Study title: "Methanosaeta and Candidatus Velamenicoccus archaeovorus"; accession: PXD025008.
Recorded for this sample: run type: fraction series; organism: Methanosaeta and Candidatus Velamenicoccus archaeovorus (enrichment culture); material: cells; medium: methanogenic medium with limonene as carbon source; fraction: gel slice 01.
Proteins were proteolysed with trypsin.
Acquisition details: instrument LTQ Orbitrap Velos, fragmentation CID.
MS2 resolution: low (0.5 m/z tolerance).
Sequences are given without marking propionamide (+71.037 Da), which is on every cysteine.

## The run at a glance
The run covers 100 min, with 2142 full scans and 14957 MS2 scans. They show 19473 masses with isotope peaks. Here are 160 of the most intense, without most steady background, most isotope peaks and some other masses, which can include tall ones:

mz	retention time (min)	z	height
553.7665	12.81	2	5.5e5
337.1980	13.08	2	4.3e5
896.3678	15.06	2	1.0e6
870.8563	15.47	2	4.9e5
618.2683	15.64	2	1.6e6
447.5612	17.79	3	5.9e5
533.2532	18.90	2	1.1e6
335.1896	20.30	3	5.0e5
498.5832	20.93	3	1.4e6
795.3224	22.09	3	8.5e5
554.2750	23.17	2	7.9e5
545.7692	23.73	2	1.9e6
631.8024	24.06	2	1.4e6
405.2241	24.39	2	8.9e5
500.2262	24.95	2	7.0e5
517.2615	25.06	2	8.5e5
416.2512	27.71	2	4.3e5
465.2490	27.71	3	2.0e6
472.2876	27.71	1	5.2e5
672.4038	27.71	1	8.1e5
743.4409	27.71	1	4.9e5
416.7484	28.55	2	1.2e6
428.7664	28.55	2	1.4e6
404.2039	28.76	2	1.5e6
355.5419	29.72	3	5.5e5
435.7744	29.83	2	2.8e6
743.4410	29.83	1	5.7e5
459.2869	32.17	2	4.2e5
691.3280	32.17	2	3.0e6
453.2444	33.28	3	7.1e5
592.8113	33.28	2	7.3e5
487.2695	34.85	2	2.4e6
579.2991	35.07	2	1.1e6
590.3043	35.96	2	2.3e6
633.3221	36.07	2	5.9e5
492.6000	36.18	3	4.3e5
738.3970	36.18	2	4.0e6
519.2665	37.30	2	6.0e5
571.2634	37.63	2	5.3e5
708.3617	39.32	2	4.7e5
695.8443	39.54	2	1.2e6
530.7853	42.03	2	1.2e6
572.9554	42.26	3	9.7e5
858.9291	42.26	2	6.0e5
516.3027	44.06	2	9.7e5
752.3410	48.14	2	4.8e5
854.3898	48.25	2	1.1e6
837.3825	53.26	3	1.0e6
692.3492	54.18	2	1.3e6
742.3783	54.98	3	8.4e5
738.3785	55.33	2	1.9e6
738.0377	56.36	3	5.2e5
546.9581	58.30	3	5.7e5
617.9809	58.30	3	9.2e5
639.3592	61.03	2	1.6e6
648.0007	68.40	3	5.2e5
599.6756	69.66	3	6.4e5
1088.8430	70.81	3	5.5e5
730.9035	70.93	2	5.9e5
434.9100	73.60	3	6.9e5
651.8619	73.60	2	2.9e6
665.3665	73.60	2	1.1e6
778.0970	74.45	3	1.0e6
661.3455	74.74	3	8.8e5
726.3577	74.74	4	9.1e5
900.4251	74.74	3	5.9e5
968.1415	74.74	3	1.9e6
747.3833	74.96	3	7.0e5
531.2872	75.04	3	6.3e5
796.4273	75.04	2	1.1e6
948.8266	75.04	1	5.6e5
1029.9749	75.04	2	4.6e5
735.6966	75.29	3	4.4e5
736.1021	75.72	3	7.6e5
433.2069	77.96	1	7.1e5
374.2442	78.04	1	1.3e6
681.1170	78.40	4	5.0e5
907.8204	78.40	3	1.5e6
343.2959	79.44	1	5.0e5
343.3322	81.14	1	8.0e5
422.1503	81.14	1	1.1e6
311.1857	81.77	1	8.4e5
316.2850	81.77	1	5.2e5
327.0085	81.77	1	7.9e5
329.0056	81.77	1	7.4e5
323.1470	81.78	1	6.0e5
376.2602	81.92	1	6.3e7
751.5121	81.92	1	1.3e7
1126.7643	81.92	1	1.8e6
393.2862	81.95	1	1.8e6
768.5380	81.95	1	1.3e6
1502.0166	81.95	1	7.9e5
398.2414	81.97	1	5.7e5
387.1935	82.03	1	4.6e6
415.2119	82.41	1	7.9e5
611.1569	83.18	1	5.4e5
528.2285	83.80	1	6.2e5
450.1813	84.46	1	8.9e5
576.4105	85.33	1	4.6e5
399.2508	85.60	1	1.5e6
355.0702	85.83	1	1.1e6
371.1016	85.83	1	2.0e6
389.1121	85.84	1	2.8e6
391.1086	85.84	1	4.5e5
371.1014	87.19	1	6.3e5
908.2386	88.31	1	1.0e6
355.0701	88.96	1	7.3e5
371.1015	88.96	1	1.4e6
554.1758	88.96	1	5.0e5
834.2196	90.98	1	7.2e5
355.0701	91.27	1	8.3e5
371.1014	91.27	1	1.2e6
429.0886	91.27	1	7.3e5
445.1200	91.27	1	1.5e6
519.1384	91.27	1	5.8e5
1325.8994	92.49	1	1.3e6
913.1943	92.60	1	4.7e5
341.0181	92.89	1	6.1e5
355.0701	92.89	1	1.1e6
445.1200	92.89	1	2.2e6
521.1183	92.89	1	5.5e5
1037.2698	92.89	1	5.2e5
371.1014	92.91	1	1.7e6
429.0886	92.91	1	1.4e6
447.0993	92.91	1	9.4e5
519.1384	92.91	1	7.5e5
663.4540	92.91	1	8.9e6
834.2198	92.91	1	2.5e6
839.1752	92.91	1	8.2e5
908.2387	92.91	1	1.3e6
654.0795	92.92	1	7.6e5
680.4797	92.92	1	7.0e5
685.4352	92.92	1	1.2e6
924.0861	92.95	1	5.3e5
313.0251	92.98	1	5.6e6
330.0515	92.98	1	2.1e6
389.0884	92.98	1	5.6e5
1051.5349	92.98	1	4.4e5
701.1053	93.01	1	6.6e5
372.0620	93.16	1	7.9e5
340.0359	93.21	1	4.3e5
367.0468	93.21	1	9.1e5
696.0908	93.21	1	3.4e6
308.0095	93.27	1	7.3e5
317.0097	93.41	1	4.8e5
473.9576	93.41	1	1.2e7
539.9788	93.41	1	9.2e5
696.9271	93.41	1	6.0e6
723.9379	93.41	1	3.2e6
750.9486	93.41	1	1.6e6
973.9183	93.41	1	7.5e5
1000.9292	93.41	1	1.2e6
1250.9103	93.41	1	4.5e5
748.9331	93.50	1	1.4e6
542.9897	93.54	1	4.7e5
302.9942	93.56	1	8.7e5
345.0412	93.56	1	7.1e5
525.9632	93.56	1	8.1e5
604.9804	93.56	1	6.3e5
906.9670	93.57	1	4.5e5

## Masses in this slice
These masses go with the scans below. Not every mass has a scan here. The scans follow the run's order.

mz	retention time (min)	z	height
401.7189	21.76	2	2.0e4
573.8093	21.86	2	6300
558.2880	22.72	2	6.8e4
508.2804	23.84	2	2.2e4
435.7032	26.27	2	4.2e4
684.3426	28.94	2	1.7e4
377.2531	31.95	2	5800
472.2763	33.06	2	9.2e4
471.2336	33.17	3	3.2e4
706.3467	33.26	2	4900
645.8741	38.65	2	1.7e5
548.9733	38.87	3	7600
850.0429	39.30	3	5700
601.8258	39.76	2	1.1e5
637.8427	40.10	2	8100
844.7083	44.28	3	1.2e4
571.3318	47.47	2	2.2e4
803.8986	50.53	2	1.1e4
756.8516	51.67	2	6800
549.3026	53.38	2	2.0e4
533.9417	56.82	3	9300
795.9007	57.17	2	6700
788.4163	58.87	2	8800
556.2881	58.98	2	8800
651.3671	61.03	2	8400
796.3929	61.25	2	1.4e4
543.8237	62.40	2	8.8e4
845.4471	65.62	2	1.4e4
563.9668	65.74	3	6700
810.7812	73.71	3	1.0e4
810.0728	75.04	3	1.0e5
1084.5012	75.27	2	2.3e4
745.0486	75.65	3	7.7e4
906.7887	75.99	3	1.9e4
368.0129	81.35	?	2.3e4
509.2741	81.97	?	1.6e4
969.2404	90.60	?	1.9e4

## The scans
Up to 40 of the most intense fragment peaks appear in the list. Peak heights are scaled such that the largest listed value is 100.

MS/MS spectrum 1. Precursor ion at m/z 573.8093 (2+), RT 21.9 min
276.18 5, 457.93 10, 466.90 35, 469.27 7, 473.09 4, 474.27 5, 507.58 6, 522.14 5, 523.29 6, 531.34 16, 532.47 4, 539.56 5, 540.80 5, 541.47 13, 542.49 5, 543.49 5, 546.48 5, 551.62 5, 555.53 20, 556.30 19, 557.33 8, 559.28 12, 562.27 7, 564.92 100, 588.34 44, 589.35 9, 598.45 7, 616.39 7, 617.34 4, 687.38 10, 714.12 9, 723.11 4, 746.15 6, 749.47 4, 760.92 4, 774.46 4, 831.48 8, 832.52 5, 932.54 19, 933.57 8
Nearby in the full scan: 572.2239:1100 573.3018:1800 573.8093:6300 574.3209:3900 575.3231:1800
Assigned peaks: 276.18 [y2], 531.34 [y5], 588.34 [y6], 687.38 [y7], 774.46 [y8], 831.48 [y9], 932.54 [y10], 466.90 [y10++], 523.29 [y11++], 559.28 [b6], 616.39 [b7], 457.93 [y10-H2O++], 541.47 [b6-H2O], 598.45 [b7-H2O], 564.92 [parent-H2O++], 532.47 [y5 13C], 542.49 [b6-H2O 13C], 589.35 [y6 13C], 832.52 [y9 13C], 933.57 [y10 13C]
Candidates, best first:
* TLTGSVGPSATR [99%]

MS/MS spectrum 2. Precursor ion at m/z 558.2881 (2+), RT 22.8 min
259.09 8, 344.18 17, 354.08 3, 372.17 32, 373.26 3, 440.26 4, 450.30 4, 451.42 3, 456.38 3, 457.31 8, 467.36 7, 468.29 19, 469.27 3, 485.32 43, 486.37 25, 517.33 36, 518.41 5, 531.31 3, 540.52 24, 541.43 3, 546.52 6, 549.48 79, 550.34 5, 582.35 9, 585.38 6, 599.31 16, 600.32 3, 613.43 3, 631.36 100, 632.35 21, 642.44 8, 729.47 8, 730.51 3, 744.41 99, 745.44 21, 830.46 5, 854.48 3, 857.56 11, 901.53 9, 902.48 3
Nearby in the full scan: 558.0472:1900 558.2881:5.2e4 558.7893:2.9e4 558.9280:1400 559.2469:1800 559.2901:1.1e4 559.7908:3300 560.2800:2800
Assigned peaks: 517.33 [y5], 631.36 [y6], 744.41 [y7], 857.56 [y8], 259.09 [b3], 372.17 [b4], 485.32 [b5], 599.31 [b6], 854.48 [b9], 613.43 [y6-H2O], 354.08 [b4-H2O], 467.36 [b5-H2O], 468.29 [b5-NH3], 582.35 [b6-NH3], 344.18 [a4], 457.31 [a5], 549.48 [parent-H2O++], 373.26 [b4 13C], 469.27 [b5-NH3 13C], 518.41 [y5 13C], 600.32 [b6 13C], 632.35 [y6 13C], 745.44 [y7 13C]
Candidates, best first:
* GSNLINPGTDK [99%]

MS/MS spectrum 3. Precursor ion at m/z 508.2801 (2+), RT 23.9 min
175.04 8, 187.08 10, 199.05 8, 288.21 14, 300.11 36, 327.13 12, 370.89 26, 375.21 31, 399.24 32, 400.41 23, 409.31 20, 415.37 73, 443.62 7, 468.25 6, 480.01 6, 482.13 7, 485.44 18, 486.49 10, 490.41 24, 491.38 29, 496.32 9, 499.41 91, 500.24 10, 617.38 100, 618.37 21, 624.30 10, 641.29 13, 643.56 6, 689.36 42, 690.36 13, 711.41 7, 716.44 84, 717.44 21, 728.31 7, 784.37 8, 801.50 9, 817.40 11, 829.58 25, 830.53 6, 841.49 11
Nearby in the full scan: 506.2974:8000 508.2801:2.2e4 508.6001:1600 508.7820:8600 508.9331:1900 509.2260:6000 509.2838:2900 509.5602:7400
Assigned peaks: 175.04 [y1], 288.21 [y2], 375.21 [y3], 617.38 [y5], 716.44 [y6], 829.58 [y7], 415.37 [y7++], 480.01 [y8++], 187.08 [b2], 300.11 [b3], 399.24 [b4], 641.29 [b6], 728.31 [b7], 841.49 [b8], 496.32 [b5-NH3], 624.30 [b6-NH3], 711.41 [b7-NH3], 499.41 [parent-H2O++], 618.37 [y5 13C], 717.44 [y6 13C], 830.53 [y7 13C]
Candidates, best first:
* GEIVNQSLR [99%]

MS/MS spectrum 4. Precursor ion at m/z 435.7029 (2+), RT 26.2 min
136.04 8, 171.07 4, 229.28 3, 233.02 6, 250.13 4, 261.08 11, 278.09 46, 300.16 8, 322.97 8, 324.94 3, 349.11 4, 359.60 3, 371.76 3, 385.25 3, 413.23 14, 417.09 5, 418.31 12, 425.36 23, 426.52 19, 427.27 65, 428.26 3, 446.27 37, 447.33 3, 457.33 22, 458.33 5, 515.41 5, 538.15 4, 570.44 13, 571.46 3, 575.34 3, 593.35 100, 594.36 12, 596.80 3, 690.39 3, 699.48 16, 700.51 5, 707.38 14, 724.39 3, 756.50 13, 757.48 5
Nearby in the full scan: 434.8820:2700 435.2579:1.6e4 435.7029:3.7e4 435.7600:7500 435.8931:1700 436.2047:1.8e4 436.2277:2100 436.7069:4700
Assigned peaks: 349.11 [y3], 446.27 [y4], 593.35 [y5], 707.38 [y6], 278.09 [b2], 425.36 [b3], 724.39 [b6], 575.34 [y5-H2O], 690.39 [y6-NH3], 261.08 [b2-NH3], 250.13 [a2], 447.33 [y4 13C], 594.36 [y5 13C]
Candidates, best first:
* YNFPSDK [99%]

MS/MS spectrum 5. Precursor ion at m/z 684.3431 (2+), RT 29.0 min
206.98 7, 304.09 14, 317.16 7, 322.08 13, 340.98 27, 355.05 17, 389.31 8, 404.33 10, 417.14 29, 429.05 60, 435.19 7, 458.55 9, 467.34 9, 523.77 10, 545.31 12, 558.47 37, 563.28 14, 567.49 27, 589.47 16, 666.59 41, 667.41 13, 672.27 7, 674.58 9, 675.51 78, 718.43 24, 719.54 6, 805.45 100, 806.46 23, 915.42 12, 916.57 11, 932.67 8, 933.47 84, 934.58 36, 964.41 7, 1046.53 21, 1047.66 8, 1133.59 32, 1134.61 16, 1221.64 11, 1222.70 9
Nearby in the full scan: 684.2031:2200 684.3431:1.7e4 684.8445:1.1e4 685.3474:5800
Assigned peaks: 317.16 [y3], 404.33 [y4], 589.47 [y6], 718.43 [y7], 805.45 [y8], 933.47 [y9], 467.34 [y9++], 1046.53 [y10], 523.77 [y10++], 1133.59 [y11], 567.49 [y11++], 322.08 [b3], 435.19 [b4], 563.28 [b5], 964.41 [b9], 1221.64 [b12], 915.42 [y9-H2O], 558.47 [y11-H2O++], 304.09 [b3-H2O], 417.14 [b4-H2O], 545.31 [b5-H2O], 206.98 [a2], 675.51 [parent-H2O++], 719.54 [y7 13C], 806.46 [y8 13C], 934.58 [y9 13C], 1047.66 [y10 13C], 1134.61 [y11 13C], 1222.70 [b12 13C]
Candidates, best first:
* AYSIQSENASGLK [99%]

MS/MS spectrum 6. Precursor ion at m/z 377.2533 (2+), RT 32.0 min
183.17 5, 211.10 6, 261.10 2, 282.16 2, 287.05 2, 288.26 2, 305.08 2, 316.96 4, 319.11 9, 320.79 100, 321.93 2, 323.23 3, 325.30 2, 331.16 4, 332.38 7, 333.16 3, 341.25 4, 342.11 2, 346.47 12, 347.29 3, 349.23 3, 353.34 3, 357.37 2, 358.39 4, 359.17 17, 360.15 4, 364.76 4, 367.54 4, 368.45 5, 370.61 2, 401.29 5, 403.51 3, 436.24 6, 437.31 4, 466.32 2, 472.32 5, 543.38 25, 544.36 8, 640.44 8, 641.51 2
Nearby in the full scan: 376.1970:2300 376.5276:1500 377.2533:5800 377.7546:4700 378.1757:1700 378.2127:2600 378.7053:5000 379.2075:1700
Assigned peaks: 288.26 [y2], 401.29 [y3], 472.32 [y4], 543.38 [y5], 640.44 [y6], 320.79 [y6++], 211.10 [b2], 282.16 [b3], 353.34 [b4], 466.32 [b5], 183.17 [a2], 544.36 [y5 13C], 641.51 [y6 13C]
Candidates, best first:
* LPAAILR [95%]
* IPAAIIR [5%]
Leucine and isoleucine cannot be told apart here.

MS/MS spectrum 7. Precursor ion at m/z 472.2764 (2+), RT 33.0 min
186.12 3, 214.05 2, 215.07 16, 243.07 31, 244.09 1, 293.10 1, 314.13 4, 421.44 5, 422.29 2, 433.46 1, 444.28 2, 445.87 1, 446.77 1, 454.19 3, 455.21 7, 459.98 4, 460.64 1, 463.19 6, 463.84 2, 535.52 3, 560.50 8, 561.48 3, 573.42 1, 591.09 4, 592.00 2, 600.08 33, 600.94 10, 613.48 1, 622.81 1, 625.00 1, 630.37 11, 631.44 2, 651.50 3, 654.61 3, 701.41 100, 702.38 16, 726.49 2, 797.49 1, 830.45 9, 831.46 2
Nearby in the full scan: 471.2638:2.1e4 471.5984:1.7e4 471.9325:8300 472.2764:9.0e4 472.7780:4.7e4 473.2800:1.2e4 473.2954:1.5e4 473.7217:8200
Assigned peaks: 630.37 [y6], 701.41 [y7], 830.45 [y8], 243.07 [b2], 314.13 [b3], 215.07 [a2], 463.19 [parent-H2O++], 631.44 [y6 13C], 702.38 [y7 13C], 831.46 [y8 13C]
Candidates, best first:
* IEAGELIAK [99%]

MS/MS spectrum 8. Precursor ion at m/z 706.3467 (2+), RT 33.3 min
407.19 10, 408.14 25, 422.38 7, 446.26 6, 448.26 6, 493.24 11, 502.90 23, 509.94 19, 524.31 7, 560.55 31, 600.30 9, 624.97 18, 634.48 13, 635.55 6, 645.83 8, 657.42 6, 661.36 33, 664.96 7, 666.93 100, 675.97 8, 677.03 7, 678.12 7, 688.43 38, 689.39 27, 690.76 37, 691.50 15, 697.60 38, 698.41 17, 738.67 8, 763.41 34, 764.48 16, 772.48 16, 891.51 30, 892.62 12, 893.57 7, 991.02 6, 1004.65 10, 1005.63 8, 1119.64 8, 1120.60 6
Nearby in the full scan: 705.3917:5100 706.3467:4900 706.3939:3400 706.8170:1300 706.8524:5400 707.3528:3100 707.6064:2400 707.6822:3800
Assigned peaks: 407.19 [y3], 634.48 [y5], 763.41 [y6], 891.51 [y7], 446.26 [y7++], 1004.65 [y8], 502.90 [y8++], 1119.64 [y9], 560.55 [y9++], 624.97 [y10++], 408.14 [b3], 493.24 [a4], 697.60 [parent-H2O++], 635.55 [y5 13C], 764.48 [y6 13C], 892.62 [y7 13C], 1120.60 [y9 13C]
Candidates, best first:
* YEDIKENITMR [99%]

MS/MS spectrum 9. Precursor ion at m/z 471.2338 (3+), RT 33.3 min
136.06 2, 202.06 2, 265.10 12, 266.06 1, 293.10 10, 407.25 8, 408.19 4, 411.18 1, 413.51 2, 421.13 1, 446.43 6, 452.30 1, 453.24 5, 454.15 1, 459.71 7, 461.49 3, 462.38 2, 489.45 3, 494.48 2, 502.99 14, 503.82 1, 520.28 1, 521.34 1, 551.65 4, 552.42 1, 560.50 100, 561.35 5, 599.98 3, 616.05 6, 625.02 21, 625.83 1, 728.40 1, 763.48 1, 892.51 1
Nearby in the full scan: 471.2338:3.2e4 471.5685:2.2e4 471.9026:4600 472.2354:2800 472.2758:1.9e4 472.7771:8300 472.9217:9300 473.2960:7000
Same neutral mass as scan 8, at another charge and at about the same time. The peaks in common include that scan's y3, y7++, y8++, y9++ and y10++.
Assigned peaks: 407.25 [y3], 446.43 [y7++], 502.99 [y8++], 560.50 [y9++], 625.02 [y10++], 293.10 [b2], 616.05 [y10-H2O++], 265.10 [a2]
Candidates, best first:
* YEDIKENITMR [99%]

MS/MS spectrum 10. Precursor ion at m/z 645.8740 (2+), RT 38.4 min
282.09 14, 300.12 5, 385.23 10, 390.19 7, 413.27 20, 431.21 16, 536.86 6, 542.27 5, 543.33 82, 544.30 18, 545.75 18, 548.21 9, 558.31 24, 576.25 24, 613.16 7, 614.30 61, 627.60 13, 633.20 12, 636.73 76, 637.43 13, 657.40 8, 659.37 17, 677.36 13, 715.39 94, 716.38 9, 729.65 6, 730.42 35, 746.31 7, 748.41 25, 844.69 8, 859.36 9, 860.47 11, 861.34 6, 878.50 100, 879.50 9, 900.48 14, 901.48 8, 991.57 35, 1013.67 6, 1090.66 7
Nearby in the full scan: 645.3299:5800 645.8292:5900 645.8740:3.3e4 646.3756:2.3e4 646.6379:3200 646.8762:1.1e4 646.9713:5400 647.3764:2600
Assigned peaks: 543.33 [y5], 614.30 [y6], 715.39 [y7], 878.50 [y8], 991.57 [y9], 1090.66 [y10], 545.75 [y10++], 300.12 [b3], 413.27 [b4], 576.25 [b5], 677.36 [b6], 748.41 [b7], 860.47 [y8-H2O], 536.86 [y10-H2O++], 282.09 [b3-H2O], 558.31 [b5-H2O], 659.37 [b6-H2O], 730.42 [b7-H2O], 385.23 [a4], 636.73 [parent-H2O++], 544.30 [y5 13C], 716.38 [y7 13C], 879.50 [y8 13C]
Candidates, best first:
* VTVLYTAPTAVR [99%]

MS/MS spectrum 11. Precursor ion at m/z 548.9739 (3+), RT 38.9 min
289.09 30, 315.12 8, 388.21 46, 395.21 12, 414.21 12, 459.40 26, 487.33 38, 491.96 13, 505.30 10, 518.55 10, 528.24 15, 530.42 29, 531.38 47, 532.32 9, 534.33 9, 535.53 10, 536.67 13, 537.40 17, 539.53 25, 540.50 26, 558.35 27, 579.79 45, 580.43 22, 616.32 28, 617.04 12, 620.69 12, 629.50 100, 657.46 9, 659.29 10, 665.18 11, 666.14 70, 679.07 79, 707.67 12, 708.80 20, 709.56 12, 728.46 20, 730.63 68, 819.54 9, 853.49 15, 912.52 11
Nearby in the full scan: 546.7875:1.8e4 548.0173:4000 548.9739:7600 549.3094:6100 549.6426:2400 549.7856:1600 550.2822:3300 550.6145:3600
Assigned peaks: 289.09 [y3], 388.21 [y4], 487.33 [y5], 558.35 [y6], 657.46 [y7], 459.40 [y9++], 616.32 [y12++], 666.14 [y13++], 730.63 [y14++], 315.12 [b3], 414.21 [b4], 728.46 [b7], 579.79 [b11++], 629.50 [b12++], 679.07 [b13++], 707.67 [b14++], 535.53 [b10-H2O++]
Candidates, best first:
* NAEVSKVPYVAVVGGR [99%]

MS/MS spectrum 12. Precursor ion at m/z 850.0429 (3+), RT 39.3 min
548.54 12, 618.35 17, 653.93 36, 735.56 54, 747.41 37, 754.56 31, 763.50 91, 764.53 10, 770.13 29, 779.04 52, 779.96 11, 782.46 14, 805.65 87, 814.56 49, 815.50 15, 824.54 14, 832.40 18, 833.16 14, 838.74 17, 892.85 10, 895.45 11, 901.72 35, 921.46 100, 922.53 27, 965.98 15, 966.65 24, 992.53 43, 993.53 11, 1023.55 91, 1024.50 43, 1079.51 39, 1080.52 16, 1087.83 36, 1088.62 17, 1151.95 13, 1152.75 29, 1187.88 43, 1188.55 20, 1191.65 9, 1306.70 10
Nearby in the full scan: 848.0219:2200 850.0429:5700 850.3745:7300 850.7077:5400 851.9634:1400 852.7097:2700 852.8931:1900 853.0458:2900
Assigned peaks: 618.35 [y5], 747.41 [y6], 921.46 [y7], 992.53 [y8], 1079.51 [y9], 763.50 [y13++], 782.46 [b7], 895.45 [b8], 1191.65 [b11], 1306.70 [b12], 653.93 [b12++], 735.56 [b13++], 779.04 [b14++], 814.56 [b15++], 901.72 [b16++], 965.98 [b17++], 1087.83 [b19++], 1151.95 [b20++], 1187.88 [b21++], 770.13 [b14-H2O++], 805.65 [b15-H2O++], 1023.55 [b9 or b18++], 922.53 [y7 13C], 993.53 [y8 13C], 1080.52 [y9 13C]
Candidates, best first:
* SAHPM[Oxidation]IEIQPADYSACEDQEAR [99%]

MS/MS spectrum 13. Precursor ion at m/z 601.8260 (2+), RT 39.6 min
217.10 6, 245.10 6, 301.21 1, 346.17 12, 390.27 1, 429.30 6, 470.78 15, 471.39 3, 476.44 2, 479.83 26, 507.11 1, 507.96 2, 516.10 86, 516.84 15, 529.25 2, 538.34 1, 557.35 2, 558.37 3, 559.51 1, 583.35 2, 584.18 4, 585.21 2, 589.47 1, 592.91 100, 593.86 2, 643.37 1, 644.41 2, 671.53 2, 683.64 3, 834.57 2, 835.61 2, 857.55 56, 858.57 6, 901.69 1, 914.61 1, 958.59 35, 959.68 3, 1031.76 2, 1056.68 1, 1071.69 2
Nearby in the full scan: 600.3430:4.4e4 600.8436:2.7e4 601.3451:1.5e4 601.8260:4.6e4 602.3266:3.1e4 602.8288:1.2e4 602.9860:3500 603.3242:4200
Assigned peaks: no ion series assigned
Candidates, best first: unknown

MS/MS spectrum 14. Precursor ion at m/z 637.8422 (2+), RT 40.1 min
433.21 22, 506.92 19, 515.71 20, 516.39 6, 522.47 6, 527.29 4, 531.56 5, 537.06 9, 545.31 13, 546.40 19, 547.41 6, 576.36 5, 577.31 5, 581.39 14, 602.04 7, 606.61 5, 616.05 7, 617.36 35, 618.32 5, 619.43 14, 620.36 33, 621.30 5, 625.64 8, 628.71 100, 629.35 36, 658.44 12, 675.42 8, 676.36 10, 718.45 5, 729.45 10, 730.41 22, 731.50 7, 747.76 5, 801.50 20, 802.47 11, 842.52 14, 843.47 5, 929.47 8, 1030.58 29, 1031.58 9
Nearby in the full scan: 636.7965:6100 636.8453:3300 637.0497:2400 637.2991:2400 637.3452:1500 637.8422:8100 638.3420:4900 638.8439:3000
Assigned peaks: 433.21 [y3], 546.40 [y4], 617.36 [y5], 730.41 [y6], 801.50 [y7], 929.47 [y8], 1030.58 [y9], 515.71 [y9++], 581.39 [y10++], 545.31 [b5], 658.44 [b6], 729.45 [b7], 842.52 [b8], 506.92 [y9-H2O++], 527.29 [b5-H2O], 628.71 [parent-H2O++], 547.41 [y4 13C], 618.32 [y5 13C], 731.50 [y6 13C], 802.47 [y7 13C], 843.47 [b8 13C], 1031.58 [y9 13C]
Candidates, best first:
* IMTQALAIEER [99%]

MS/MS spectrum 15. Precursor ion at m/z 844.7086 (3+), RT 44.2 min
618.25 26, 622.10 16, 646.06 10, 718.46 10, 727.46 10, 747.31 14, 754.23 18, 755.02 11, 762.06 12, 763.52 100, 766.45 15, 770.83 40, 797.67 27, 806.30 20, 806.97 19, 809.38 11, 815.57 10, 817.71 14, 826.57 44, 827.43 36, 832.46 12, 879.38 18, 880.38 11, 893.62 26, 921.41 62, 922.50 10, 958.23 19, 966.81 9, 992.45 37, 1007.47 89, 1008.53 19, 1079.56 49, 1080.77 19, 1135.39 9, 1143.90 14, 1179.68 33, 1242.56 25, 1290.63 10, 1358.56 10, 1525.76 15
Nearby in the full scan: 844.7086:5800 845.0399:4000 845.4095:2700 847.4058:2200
Compared with scan 12, this peptide measures about 16.00 Da lighter. Recurring here: that scan's y5, y6, y7, y8 and y13++. Shifted by that mass, divided by the ion's charge: that scan's b7 to 766.45, b8 to 879.38, b12 to 1290.63, b12++ to 646.06, b13++ to 727.46.
Assigned peaks: 618.25 [y5], 747.31 [y6], 921.41 [y7], 992.45 [y8], 1242.56 [y10], 622.10 [y10++], 1525.76 [y13], 763.52 [y13++], 766.45 [b7], 879.38 [b8], 1007.47 [b9], 1290.63 [b12], 646.06 [b12++], 727.46 [b13++], 770.83 [b14++], 806.30 [b15++], 893.62 [b16++], 958.23 [b17++], 1143.90 [b20++], 1179.68 [b21++], 718.46 [b13-H2O++], 762.06 [b14-H2O++], 797.67 [b15-H2O++], 1079.56 [y9 or b19++], 880.38 [b8 13C], 922.50 [y7 13C], 1008.53 [b9 13C]
Candidates, best first:
* SAHPMIEIQPADYSACEDQEAR [99%]

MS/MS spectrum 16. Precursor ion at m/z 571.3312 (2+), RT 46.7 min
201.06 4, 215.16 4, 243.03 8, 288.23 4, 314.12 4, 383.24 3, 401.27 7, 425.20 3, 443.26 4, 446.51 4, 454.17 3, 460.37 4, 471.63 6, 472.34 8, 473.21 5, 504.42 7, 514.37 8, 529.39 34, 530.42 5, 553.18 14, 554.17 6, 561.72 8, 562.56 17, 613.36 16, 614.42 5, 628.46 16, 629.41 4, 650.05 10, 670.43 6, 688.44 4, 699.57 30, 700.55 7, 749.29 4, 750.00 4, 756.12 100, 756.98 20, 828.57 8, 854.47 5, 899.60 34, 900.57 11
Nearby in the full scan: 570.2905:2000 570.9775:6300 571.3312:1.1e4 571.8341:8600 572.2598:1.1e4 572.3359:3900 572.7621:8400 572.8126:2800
Assigned peaks: 288.23 [y2], 401.27 [y3], 472.34 [y4], 529.39 [y5], 628.46 [y6], 699.57 [y7], 828.57 [y8], 899.60 [y9], 243.03 [b2], 314.12 [b3], 443.26 [b4], 514.37 [b5], 613.36 [b6], 670.43 [b7], 854.47 [b9], 383.24 [y3-H2O], 425.20 [b4-H2O], 215.16 [a2], 562.56 [parent-H2O++], 530.42 [y5 13C], 614.42 [b6 13C], 629.41 [y6 13C], 700.55 [y7 13C], 900.57 [y9 13C]
Candidates, best first:
* IEAEAVGALIR [99%]

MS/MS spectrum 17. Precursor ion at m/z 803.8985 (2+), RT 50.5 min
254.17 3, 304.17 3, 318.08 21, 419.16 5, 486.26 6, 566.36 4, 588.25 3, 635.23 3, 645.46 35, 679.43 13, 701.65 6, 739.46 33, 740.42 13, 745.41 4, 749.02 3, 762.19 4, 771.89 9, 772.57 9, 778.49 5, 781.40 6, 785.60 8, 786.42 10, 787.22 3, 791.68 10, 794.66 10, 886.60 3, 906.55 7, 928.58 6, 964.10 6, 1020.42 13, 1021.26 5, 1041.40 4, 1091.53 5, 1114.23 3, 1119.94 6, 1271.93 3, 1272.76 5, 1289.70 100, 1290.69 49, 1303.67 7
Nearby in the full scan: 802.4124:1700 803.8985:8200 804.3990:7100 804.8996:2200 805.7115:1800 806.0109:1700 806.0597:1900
Assigned peaks: 304.17 [y2], 419.16 [y3], 566.36 [y4], 679.43 [y5], 778.49 [y6], 906.55 [y8], 1020.42 [y9], 1091.53 [y10], 1289.70 [y12], 645.46 [y12++], 318.08 [b3], 928.58 [b10], 1303.67 [b13], 1272.76 [y12-NH3], 794.66 [parent-H2O++], 1021.26 [y9 13C], 1290.69 [y12 13C]
Candidates, best first:
* M[Oxidation]GIPTANGAVLFDER [99%]

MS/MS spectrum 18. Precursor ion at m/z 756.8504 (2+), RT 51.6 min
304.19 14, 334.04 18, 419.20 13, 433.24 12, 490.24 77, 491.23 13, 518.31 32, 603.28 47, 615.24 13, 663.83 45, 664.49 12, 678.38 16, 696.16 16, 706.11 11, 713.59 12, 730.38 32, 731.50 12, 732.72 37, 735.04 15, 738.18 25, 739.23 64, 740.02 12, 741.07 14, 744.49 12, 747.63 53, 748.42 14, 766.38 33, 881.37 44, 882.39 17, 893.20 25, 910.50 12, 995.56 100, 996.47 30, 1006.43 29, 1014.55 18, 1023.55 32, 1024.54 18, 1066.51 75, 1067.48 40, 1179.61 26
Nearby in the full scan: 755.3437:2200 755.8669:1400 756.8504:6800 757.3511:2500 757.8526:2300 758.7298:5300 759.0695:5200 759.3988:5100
Assigned peaks: 304.19 [y2], 433.24 [y3], 490.24 [y4], 603.28 [y5], 766.38 [y6], 881.37 [y7], 995.56 [y8], 1066.51 [y9], 1179.61 [y10], 663.83 [y11++], 334.04 [b3], 518.31 [b5], 910.50 [b8], 1023.55 [b9], 615.24 [b6-NH3], 1006.43 [b9-NH3], 419.20 [a4], 747.63 [parent-H2O++], 491.23 [y4 13C], 882.39 [y7 13C], 996.47 [y8 13C], 1024.54 [b9 13C], 1067.48 [y9 13C]
Candidates, best first:
* GEFLANDYLGEER [99%]

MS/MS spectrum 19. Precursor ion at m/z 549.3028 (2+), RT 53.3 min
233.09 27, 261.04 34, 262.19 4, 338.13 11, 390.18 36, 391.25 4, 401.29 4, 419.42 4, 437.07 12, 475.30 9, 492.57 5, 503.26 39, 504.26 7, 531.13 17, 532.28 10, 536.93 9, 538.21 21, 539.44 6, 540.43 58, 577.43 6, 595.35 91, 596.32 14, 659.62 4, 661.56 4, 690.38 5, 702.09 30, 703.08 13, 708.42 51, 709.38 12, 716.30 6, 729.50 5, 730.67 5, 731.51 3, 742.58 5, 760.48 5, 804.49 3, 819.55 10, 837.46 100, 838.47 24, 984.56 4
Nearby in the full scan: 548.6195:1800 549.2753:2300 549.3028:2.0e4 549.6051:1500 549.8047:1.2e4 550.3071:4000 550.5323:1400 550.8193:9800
Assigned peaks: 338.13 [y2], 437.07 [y3], 538.21 [y4], 595.35 [y5], 708.42 [y6], 837.46 [y7], 419.42 [y7++], 984.56 [y8], 261.04 [b2], 390.18 [b3], 503.26 [b4], 760.48 [b7], 577.43 [y5-H2O], 690.38 [y6-H2O], 233.09 [a2], 475.30 [a4], 540.43 [parent-H2O++], 391.25 [b3 13C], 504.26 [b4 13C], 596.32 [y5 13C], 709.38 [y6 13C], 838.47 [y7 13C]
Candidates, best first:
* LFELGTVYR [99%]

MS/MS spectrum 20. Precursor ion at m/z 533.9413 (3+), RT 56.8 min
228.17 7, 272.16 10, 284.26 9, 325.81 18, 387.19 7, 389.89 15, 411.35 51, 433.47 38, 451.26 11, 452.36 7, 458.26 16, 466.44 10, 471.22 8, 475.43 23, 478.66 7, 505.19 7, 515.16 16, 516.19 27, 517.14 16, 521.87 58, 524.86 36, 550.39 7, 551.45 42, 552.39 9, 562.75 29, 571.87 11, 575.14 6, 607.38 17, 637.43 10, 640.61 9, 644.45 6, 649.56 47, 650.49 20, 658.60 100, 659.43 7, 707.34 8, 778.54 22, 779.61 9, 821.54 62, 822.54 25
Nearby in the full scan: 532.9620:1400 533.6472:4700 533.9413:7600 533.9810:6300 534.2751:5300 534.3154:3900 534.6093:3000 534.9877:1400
Assigned peaks: no ion series assigned
Candidates, best first: unknown

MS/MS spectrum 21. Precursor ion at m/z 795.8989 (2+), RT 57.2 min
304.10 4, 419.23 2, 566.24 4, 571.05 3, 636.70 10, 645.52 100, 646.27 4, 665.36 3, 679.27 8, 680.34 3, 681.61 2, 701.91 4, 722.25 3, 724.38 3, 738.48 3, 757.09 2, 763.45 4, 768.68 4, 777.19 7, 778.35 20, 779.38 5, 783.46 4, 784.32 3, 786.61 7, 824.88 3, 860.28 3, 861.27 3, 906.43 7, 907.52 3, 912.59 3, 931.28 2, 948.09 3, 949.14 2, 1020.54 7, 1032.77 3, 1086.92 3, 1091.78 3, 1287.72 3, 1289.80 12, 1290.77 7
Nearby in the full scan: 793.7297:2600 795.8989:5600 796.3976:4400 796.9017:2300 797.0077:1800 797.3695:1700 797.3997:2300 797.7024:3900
Against scan 17, this peptide measures about 16.00 Da lighter. Recurring here: that scan's y3, y4, y5, y6, y8, y9, y12 and y12++. Shifted by that mass: that scan's b10 to 912.59, b13 to 1287.72.
Assigned peaks: 304.10 [y2], 419.23 [y3], 566.24 [y4], 679.27 [y5], 778.35 [y6], 906.43 [y8], 1020.54 [y9], 1289.80 [y12], 645.52 [y12++], 701.91 [y13++], 912.59 [b10], 1287.72 [b13], 724.38 [b8-H2O], 636.70 [y12-H2O++ or y12-NH3++], 680.34 [y5 13C], 779.38 [y6 13C], 907.52 [y8 13C], 1290.77 [y12 13C]
Candidates, best first:
* MGIPTANGAVLFDER [99%]

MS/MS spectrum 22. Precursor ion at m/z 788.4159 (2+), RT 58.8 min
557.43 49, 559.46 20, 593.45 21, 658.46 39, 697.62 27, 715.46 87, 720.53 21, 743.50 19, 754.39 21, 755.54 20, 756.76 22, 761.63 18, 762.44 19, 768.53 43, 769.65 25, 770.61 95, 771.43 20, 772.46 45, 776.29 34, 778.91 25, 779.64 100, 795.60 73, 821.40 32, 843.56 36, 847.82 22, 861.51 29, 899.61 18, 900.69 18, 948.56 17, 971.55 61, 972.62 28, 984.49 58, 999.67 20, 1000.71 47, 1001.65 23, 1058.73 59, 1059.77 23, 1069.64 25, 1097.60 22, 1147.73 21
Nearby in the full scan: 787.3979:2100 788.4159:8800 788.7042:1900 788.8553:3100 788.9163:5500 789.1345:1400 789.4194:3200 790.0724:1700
Assigned peaks: 559.46 [y5], 971.55 [y9], 1058.73 [y10], 1097.60 [b10-NH3], 779.64 [parent-H2O++], 972.62 [y9 13C], 1059.77 [y10 13C]
Candidates, best first:
* QYLISPSIDPLSDK [60%]
* another sequence or form [40%]

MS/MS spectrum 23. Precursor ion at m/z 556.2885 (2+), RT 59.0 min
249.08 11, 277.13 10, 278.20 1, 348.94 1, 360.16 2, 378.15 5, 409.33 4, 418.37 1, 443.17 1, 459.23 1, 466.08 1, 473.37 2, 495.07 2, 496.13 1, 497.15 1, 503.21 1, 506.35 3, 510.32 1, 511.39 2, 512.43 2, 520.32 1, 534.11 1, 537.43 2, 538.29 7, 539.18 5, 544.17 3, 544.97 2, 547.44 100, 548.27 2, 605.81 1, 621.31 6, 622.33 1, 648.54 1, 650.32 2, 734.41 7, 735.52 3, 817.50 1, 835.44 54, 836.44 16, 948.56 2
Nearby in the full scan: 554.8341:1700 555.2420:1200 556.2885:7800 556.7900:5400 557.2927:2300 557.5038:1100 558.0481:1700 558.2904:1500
Assigned peaks: 506.35 [y4], 621.31 [y5], 734.41 [y6], 835.44 [y7], 948.56 [y8], 277.13 [b2], 378.15 [b3], 409.33 [y7-H2O++], 249.08 [a2], 547.44 [parent-H2O++], 622.33 [y5 13C], 735.52 [y6 13C], 836.44 [y7 13C]
Candidates, best first:
* YLTIDDMIK [99%]

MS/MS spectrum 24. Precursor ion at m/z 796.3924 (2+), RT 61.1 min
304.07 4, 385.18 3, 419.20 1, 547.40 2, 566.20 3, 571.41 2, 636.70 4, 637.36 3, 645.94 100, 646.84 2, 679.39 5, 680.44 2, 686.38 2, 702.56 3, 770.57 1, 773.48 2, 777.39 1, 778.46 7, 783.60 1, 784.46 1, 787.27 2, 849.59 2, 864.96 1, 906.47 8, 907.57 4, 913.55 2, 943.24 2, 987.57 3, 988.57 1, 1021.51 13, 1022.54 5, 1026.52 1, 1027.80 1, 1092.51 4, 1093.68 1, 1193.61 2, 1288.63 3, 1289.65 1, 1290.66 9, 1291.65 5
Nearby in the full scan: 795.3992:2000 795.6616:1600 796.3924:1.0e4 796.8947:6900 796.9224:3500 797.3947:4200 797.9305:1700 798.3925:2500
Relative to scan 21, the neutral mass is about 0.99 Da heavier. Recurring here: that scan's y2, y3, y4, y5, y6, y8 and y12++.
Assigned peaks: 304.07 [y2], 419.20 [y3], 566.20 [y4], 679.39 [y5], 778.46 [y6], 849.59 [y7], 906.47 [y8], 1021.51 [y9], 1092.51 [y10], 1290.66 [y12], 645.94 [y12++], 702.56 [y13++], 571.41 [b6], 686.38 [b7], 1026.52 [b11], 1288.63 [b13], 680.44 [y5 13C], 907.57 [y8 13C], 1022.54 [y9 13C], 1093.68 [y10 13C], 1289.65 [b13 13C], 1291.65 [y12 13C]
Candidates, best first:
* MGIPTAN[Deamidated]GAVLFDER [99%]

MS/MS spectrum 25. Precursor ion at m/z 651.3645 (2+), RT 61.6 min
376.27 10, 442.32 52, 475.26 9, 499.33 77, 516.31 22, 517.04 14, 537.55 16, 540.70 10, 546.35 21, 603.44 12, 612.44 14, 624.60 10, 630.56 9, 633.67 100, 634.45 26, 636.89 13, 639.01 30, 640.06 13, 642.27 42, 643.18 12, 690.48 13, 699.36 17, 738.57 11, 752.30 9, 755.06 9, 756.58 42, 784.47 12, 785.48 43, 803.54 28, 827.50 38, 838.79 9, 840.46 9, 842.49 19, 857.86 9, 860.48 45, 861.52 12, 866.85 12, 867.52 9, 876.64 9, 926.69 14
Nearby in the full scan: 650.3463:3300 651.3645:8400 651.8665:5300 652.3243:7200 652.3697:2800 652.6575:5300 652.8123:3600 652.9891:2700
Assigned peaks: 442.32 [y4], 499.33 [y5], 612.44 [y6], 699.36 [y7], 756.58 [y8], 827.50 [y9], 926.69 [y10], 537.55 [y11++], 376.27 [b3], 475.26 [b4], 546.35 [b5], 603.44 [b6], 690.48 [b7], 803.54 [b8], 860.48 [b9], 785.48 [b8-H2O], 842.49 [b9-H2O], 642.27 [parent-H2O++], 861.52 [b9 13C]
Candidates, best first:
* DIFVAGSIGPLGR [99%]

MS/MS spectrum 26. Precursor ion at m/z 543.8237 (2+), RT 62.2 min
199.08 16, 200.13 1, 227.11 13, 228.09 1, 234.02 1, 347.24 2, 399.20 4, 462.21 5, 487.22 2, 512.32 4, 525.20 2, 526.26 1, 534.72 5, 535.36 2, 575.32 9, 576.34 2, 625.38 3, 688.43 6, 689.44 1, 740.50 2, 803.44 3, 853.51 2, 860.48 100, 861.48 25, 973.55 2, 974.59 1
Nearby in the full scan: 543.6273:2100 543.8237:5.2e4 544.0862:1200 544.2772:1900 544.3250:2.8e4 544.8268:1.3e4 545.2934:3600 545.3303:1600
Assigned peaks: 347.24 [y3], 462.21 [y4], 575.32 [y5], 688.43 [y6], 803.44 [y7], 860.48 [y8], 973.55 [y9], 227.11 [b2], 399.20 [b4], 512.32 [b5], 625.38 [b6], 740.50 [b7], 853.51 [b8], 199.08 [a2], 534.72 [parent-H2O++], 576.34 [y5 13C], 689.44 [y6 13C], 861.48 [y8 13C], 974.59 [y9 13C]
Candidates, best first:
* LIGDILDISK [99%]

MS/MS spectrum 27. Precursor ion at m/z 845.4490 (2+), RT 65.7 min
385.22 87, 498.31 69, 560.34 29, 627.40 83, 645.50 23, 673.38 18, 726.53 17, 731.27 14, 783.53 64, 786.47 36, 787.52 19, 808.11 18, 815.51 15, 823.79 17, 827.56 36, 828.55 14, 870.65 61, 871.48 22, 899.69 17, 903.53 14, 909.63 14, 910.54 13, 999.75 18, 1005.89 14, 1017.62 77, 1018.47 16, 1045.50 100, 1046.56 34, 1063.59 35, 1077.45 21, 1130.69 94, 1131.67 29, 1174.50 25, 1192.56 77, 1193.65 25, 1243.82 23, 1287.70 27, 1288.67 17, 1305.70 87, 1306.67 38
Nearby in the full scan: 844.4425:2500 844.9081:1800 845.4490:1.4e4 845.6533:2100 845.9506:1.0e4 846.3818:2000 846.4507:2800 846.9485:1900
Assigned peaks: 385.22 [y3], 498.31 [y4], 627.40 [y5], 726.53 [y6], 783.53 [y7], 870.65 [y8], 1017.62 [y9], 1130.69 [y10], 1243.82 [y11], 560.34 [b5], 673.38 [b6], 1063.59 [b10], 1192.56 [b11], 1305.70 [b12], 1287.70 [b12-H2O], 645.50 [a6], 871.48 [y8 13C], 1018.47 [y9 13C], 1131.67 [y10 13C], 1193.65 [b11 13C], 1288.67 [b12-H2O 13C], 1306.67 [b12 13C]
Candidates, best first:
* LDSMILM[Oxidation]SGVELPIR [99%]

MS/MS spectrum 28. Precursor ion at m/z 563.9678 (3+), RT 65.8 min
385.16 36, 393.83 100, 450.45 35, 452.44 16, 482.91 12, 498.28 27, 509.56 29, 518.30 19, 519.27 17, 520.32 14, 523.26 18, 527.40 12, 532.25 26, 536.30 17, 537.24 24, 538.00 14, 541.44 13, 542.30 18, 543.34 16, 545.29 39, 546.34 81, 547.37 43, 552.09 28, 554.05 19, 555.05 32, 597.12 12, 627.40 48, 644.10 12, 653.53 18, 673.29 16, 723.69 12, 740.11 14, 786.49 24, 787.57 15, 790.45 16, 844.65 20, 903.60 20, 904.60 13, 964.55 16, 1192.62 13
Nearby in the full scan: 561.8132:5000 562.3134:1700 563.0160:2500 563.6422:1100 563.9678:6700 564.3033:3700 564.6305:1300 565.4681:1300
The same neutral mass as scan 27, in a different charge state and at about the same time. Shared peaks include that scan's b6, b11, y3, y4 and y5.
Assigned peaks: 385.16 [y3], 498.28 [y4], 627.40 [y5], 509.56 [y9++], 673.29 [b6], 964.55 [b9], 482.91 [b9++], 1192.62 [b11], 597.12 [b11++], 653.53 [b12++], 542.30 [b5-H2O], 523.26 [b10-H2O++], 532.25 [b10++ or a5]
Candidates, best first:
* LDSMILM[Oxidation]SGVELPIR [90%]

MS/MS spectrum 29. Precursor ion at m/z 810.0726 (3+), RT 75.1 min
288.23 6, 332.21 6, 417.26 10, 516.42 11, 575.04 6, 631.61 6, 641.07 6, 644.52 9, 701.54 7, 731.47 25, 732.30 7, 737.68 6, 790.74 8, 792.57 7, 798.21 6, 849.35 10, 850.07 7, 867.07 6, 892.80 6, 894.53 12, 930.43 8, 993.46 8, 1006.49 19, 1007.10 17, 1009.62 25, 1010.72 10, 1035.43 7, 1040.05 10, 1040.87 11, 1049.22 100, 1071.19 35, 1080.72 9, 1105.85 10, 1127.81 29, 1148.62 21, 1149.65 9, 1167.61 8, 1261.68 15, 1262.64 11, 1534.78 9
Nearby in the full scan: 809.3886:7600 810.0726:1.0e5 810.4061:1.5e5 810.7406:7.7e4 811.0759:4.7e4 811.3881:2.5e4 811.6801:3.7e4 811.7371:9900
Assigned peaks: 288.23 [y2], 417.26 [y3], 516.42 [y4], 644.52 [y5], 731.47 [y6], 894.53 [y7], 1009.62 [y8], 1080.72 [y9], 1167.61 [y10], 641.07 [y11++], 790.74 [y14++], 1049.22 [y19++], 1105.85 [y20++], 332.21 [b3], 1035.43 [b10], 1148.62 [b11], 575.04 [b11++], 1261.68 [b12], 631.61 [b12++], 1534.78 [b15], 1006.49 [b19++], 1071.19 [b20++], 1127.81 [b21++], 1040.05 [y19-H2O++], 701.54 [b14-H2O++], 849.35 [b8 or b16++], 732.30 [y6 13C], 1010.72 [y8 13C], 1262.64 [b12 13C]
Candidates, best first:
* AFLPSEGFDALLSADYSQVELR [99%]

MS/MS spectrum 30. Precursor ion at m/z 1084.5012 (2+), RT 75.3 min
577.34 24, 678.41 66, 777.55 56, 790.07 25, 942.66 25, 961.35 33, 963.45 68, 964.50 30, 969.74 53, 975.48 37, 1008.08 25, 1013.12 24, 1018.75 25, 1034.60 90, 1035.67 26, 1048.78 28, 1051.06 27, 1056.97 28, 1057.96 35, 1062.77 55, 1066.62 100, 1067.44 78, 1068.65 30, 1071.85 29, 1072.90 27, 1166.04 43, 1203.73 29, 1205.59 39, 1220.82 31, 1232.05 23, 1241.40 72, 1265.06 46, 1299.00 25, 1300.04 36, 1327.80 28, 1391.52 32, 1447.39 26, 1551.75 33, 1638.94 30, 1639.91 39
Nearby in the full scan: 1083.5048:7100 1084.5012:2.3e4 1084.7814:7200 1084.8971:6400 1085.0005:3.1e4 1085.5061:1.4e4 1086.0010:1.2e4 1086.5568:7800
Assigned peaks: 577.34 [y5], 678.41 [y6], 777.55 [y7], 963.45 [y8], 1034.60 [y9], 1220.82 [y10], 1551.75 [y13], 1638.94 [y14], 969.74 [y16++], 1205.59 [b10], 1391.52 [b11], 1203.73 [y10-NH3], 964.50 [y8 13C], 1035.67 [y9 13C]
Candidates, best first:
* TEWISDDTWAWVTSSIDR [99%]

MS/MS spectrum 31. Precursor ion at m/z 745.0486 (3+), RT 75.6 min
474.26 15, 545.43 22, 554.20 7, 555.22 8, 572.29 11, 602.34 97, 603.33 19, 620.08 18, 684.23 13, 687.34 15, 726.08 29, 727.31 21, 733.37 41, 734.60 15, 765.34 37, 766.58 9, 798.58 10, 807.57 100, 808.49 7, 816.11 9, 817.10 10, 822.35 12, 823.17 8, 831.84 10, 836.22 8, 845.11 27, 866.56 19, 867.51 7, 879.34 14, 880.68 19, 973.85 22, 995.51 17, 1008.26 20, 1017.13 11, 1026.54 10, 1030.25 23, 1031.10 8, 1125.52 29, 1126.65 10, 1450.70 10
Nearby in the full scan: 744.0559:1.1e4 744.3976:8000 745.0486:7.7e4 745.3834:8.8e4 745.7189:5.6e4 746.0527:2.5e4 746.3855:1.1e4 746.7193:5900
Assigned peaks: 474.26 [y4], 545.43 [y5], 602.34 [y6], 765.34 [y7], 866.56 [y8], 995.51 [y9], 831.84 [y15++], 1017.13 [y19++], 572.29 [b6], 687.34 [b7], 1026.54 [b10], 1125.52 [b11], 620.08 [b12++], 684.23 [b13++], 845.11 [b16++], 880.68 [b17++], 973.85 [b19++], 1030.25 [b20++], 1450.70 [b14-H2O], 807.57 [b15-H2O++], 555.22 [y10++ or b6-NH3], 603.33 [y6 13C], 867.51 [y8 13C], 1126.65 [b11 13C]
Candidates, best first:
* SLGNSIDPLEVIETYGADALR [99%]

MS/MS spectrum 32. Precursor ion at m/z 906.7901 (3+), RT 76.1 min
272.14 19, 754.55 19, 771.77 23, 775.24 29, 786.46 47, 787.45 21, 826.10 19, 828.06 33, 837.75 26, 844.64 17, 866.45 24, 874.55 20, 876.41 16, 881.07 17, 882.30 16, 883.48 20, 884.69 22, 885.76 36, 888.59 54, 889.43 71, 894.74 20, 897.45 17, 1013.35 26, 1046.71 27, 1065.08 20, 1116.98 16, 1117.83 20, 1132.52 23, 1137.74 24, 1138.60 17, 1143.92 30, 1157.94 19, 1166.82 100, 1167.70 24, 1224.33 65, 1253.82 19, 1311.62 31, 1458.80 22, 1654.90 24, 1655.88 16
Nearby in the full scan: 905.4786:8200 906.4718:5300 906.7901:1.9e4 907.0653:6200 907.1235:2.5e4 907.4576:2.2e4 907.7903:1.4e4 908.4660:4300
Assigned peaks: 272.14 [y2], 786.46 [y7], 1046.71 [y9], 1132.52 [y20++], 1253.82 [y22++], 754.55 [b7], 883.48 [b8], 1311.62 [b12], 1458.80 [b13], 1116.98 [b20++], 1166.82 [b21++], 1224.33 [b22++], 771.77 [b14-H2O++], 1654.90 [b15-H2O], 828.06 [b15-H2O++], 884.69 [b16-H2O++], 1157.94 [b21-H2O++], 787.45 [y7 13C], 1655.88 [b15-H2O 13C]
Candidates, best first:
* VLLEDAIEADEIFTILM[Oxidation]GDQVDPR [90%]

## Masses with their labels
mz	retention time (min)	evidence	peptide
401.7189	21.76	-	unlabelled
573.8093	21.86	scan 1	TLTGSVGPSATR
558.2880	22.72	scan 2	GSNLINPGTDK
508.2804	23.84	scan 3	GEIVNQSLR
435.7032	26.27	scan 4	YNFPSDK
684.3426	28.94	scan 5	AYSIQSENASGLK
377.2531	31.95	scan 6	LPAAILR
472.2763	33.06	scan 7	IEAGELIAK
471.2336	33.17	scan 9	YEDIKENITMR
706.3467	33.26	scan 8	YEDIKENITMR
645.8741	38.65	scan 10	VTVLYTAPTAVR
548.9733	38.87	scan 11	NAEVSKVPYVAVVGGR
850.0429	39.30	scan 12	SAHPM[Oxidation]IEIQPADYSACEDQEAR
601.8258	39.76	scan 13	unlabelled
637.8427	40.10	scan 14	IMTQALAIEER
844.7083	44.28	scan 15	SAHPMIEIQPADYSACEDQEAR
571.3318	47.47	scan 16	IEAEAVGALIR
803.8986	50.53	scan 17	M[Oxidation]GIPTANGAVLFDER
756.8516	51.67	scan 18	GEFLANDYLGEER
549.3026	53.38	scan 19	LFELGTVYR
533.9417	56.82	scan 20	unlabelled
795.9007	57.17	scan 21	MGIPTANGAVLFDER
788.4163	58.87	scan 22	QYLISPSIDPLSDK (uncertain)
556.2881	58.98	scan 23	YLTIDDMIK
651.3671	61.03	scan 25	DIFVAGSIGPLGR
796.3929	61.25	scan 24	MGIPTAN[Deamidated]GAVLFDER
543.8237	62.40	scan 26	LIGDILDISK
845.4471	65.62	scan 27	LDSMILM[Oxidation]SGVELPIR
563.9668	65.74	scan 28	LDSMILM[Oxidation]SGVELPIR
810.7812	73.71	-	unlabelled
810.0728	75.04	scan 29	AFLPSEGFDALLSADYSQVELR
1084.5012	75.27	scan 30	TEWISDDTWAWVTSSIDR
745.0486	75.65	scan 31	SLGNSIDPLEVIETYGADALR
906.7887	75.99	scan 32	VLLEDAIEADEIFTILM[Oxidation]GDQVDPR
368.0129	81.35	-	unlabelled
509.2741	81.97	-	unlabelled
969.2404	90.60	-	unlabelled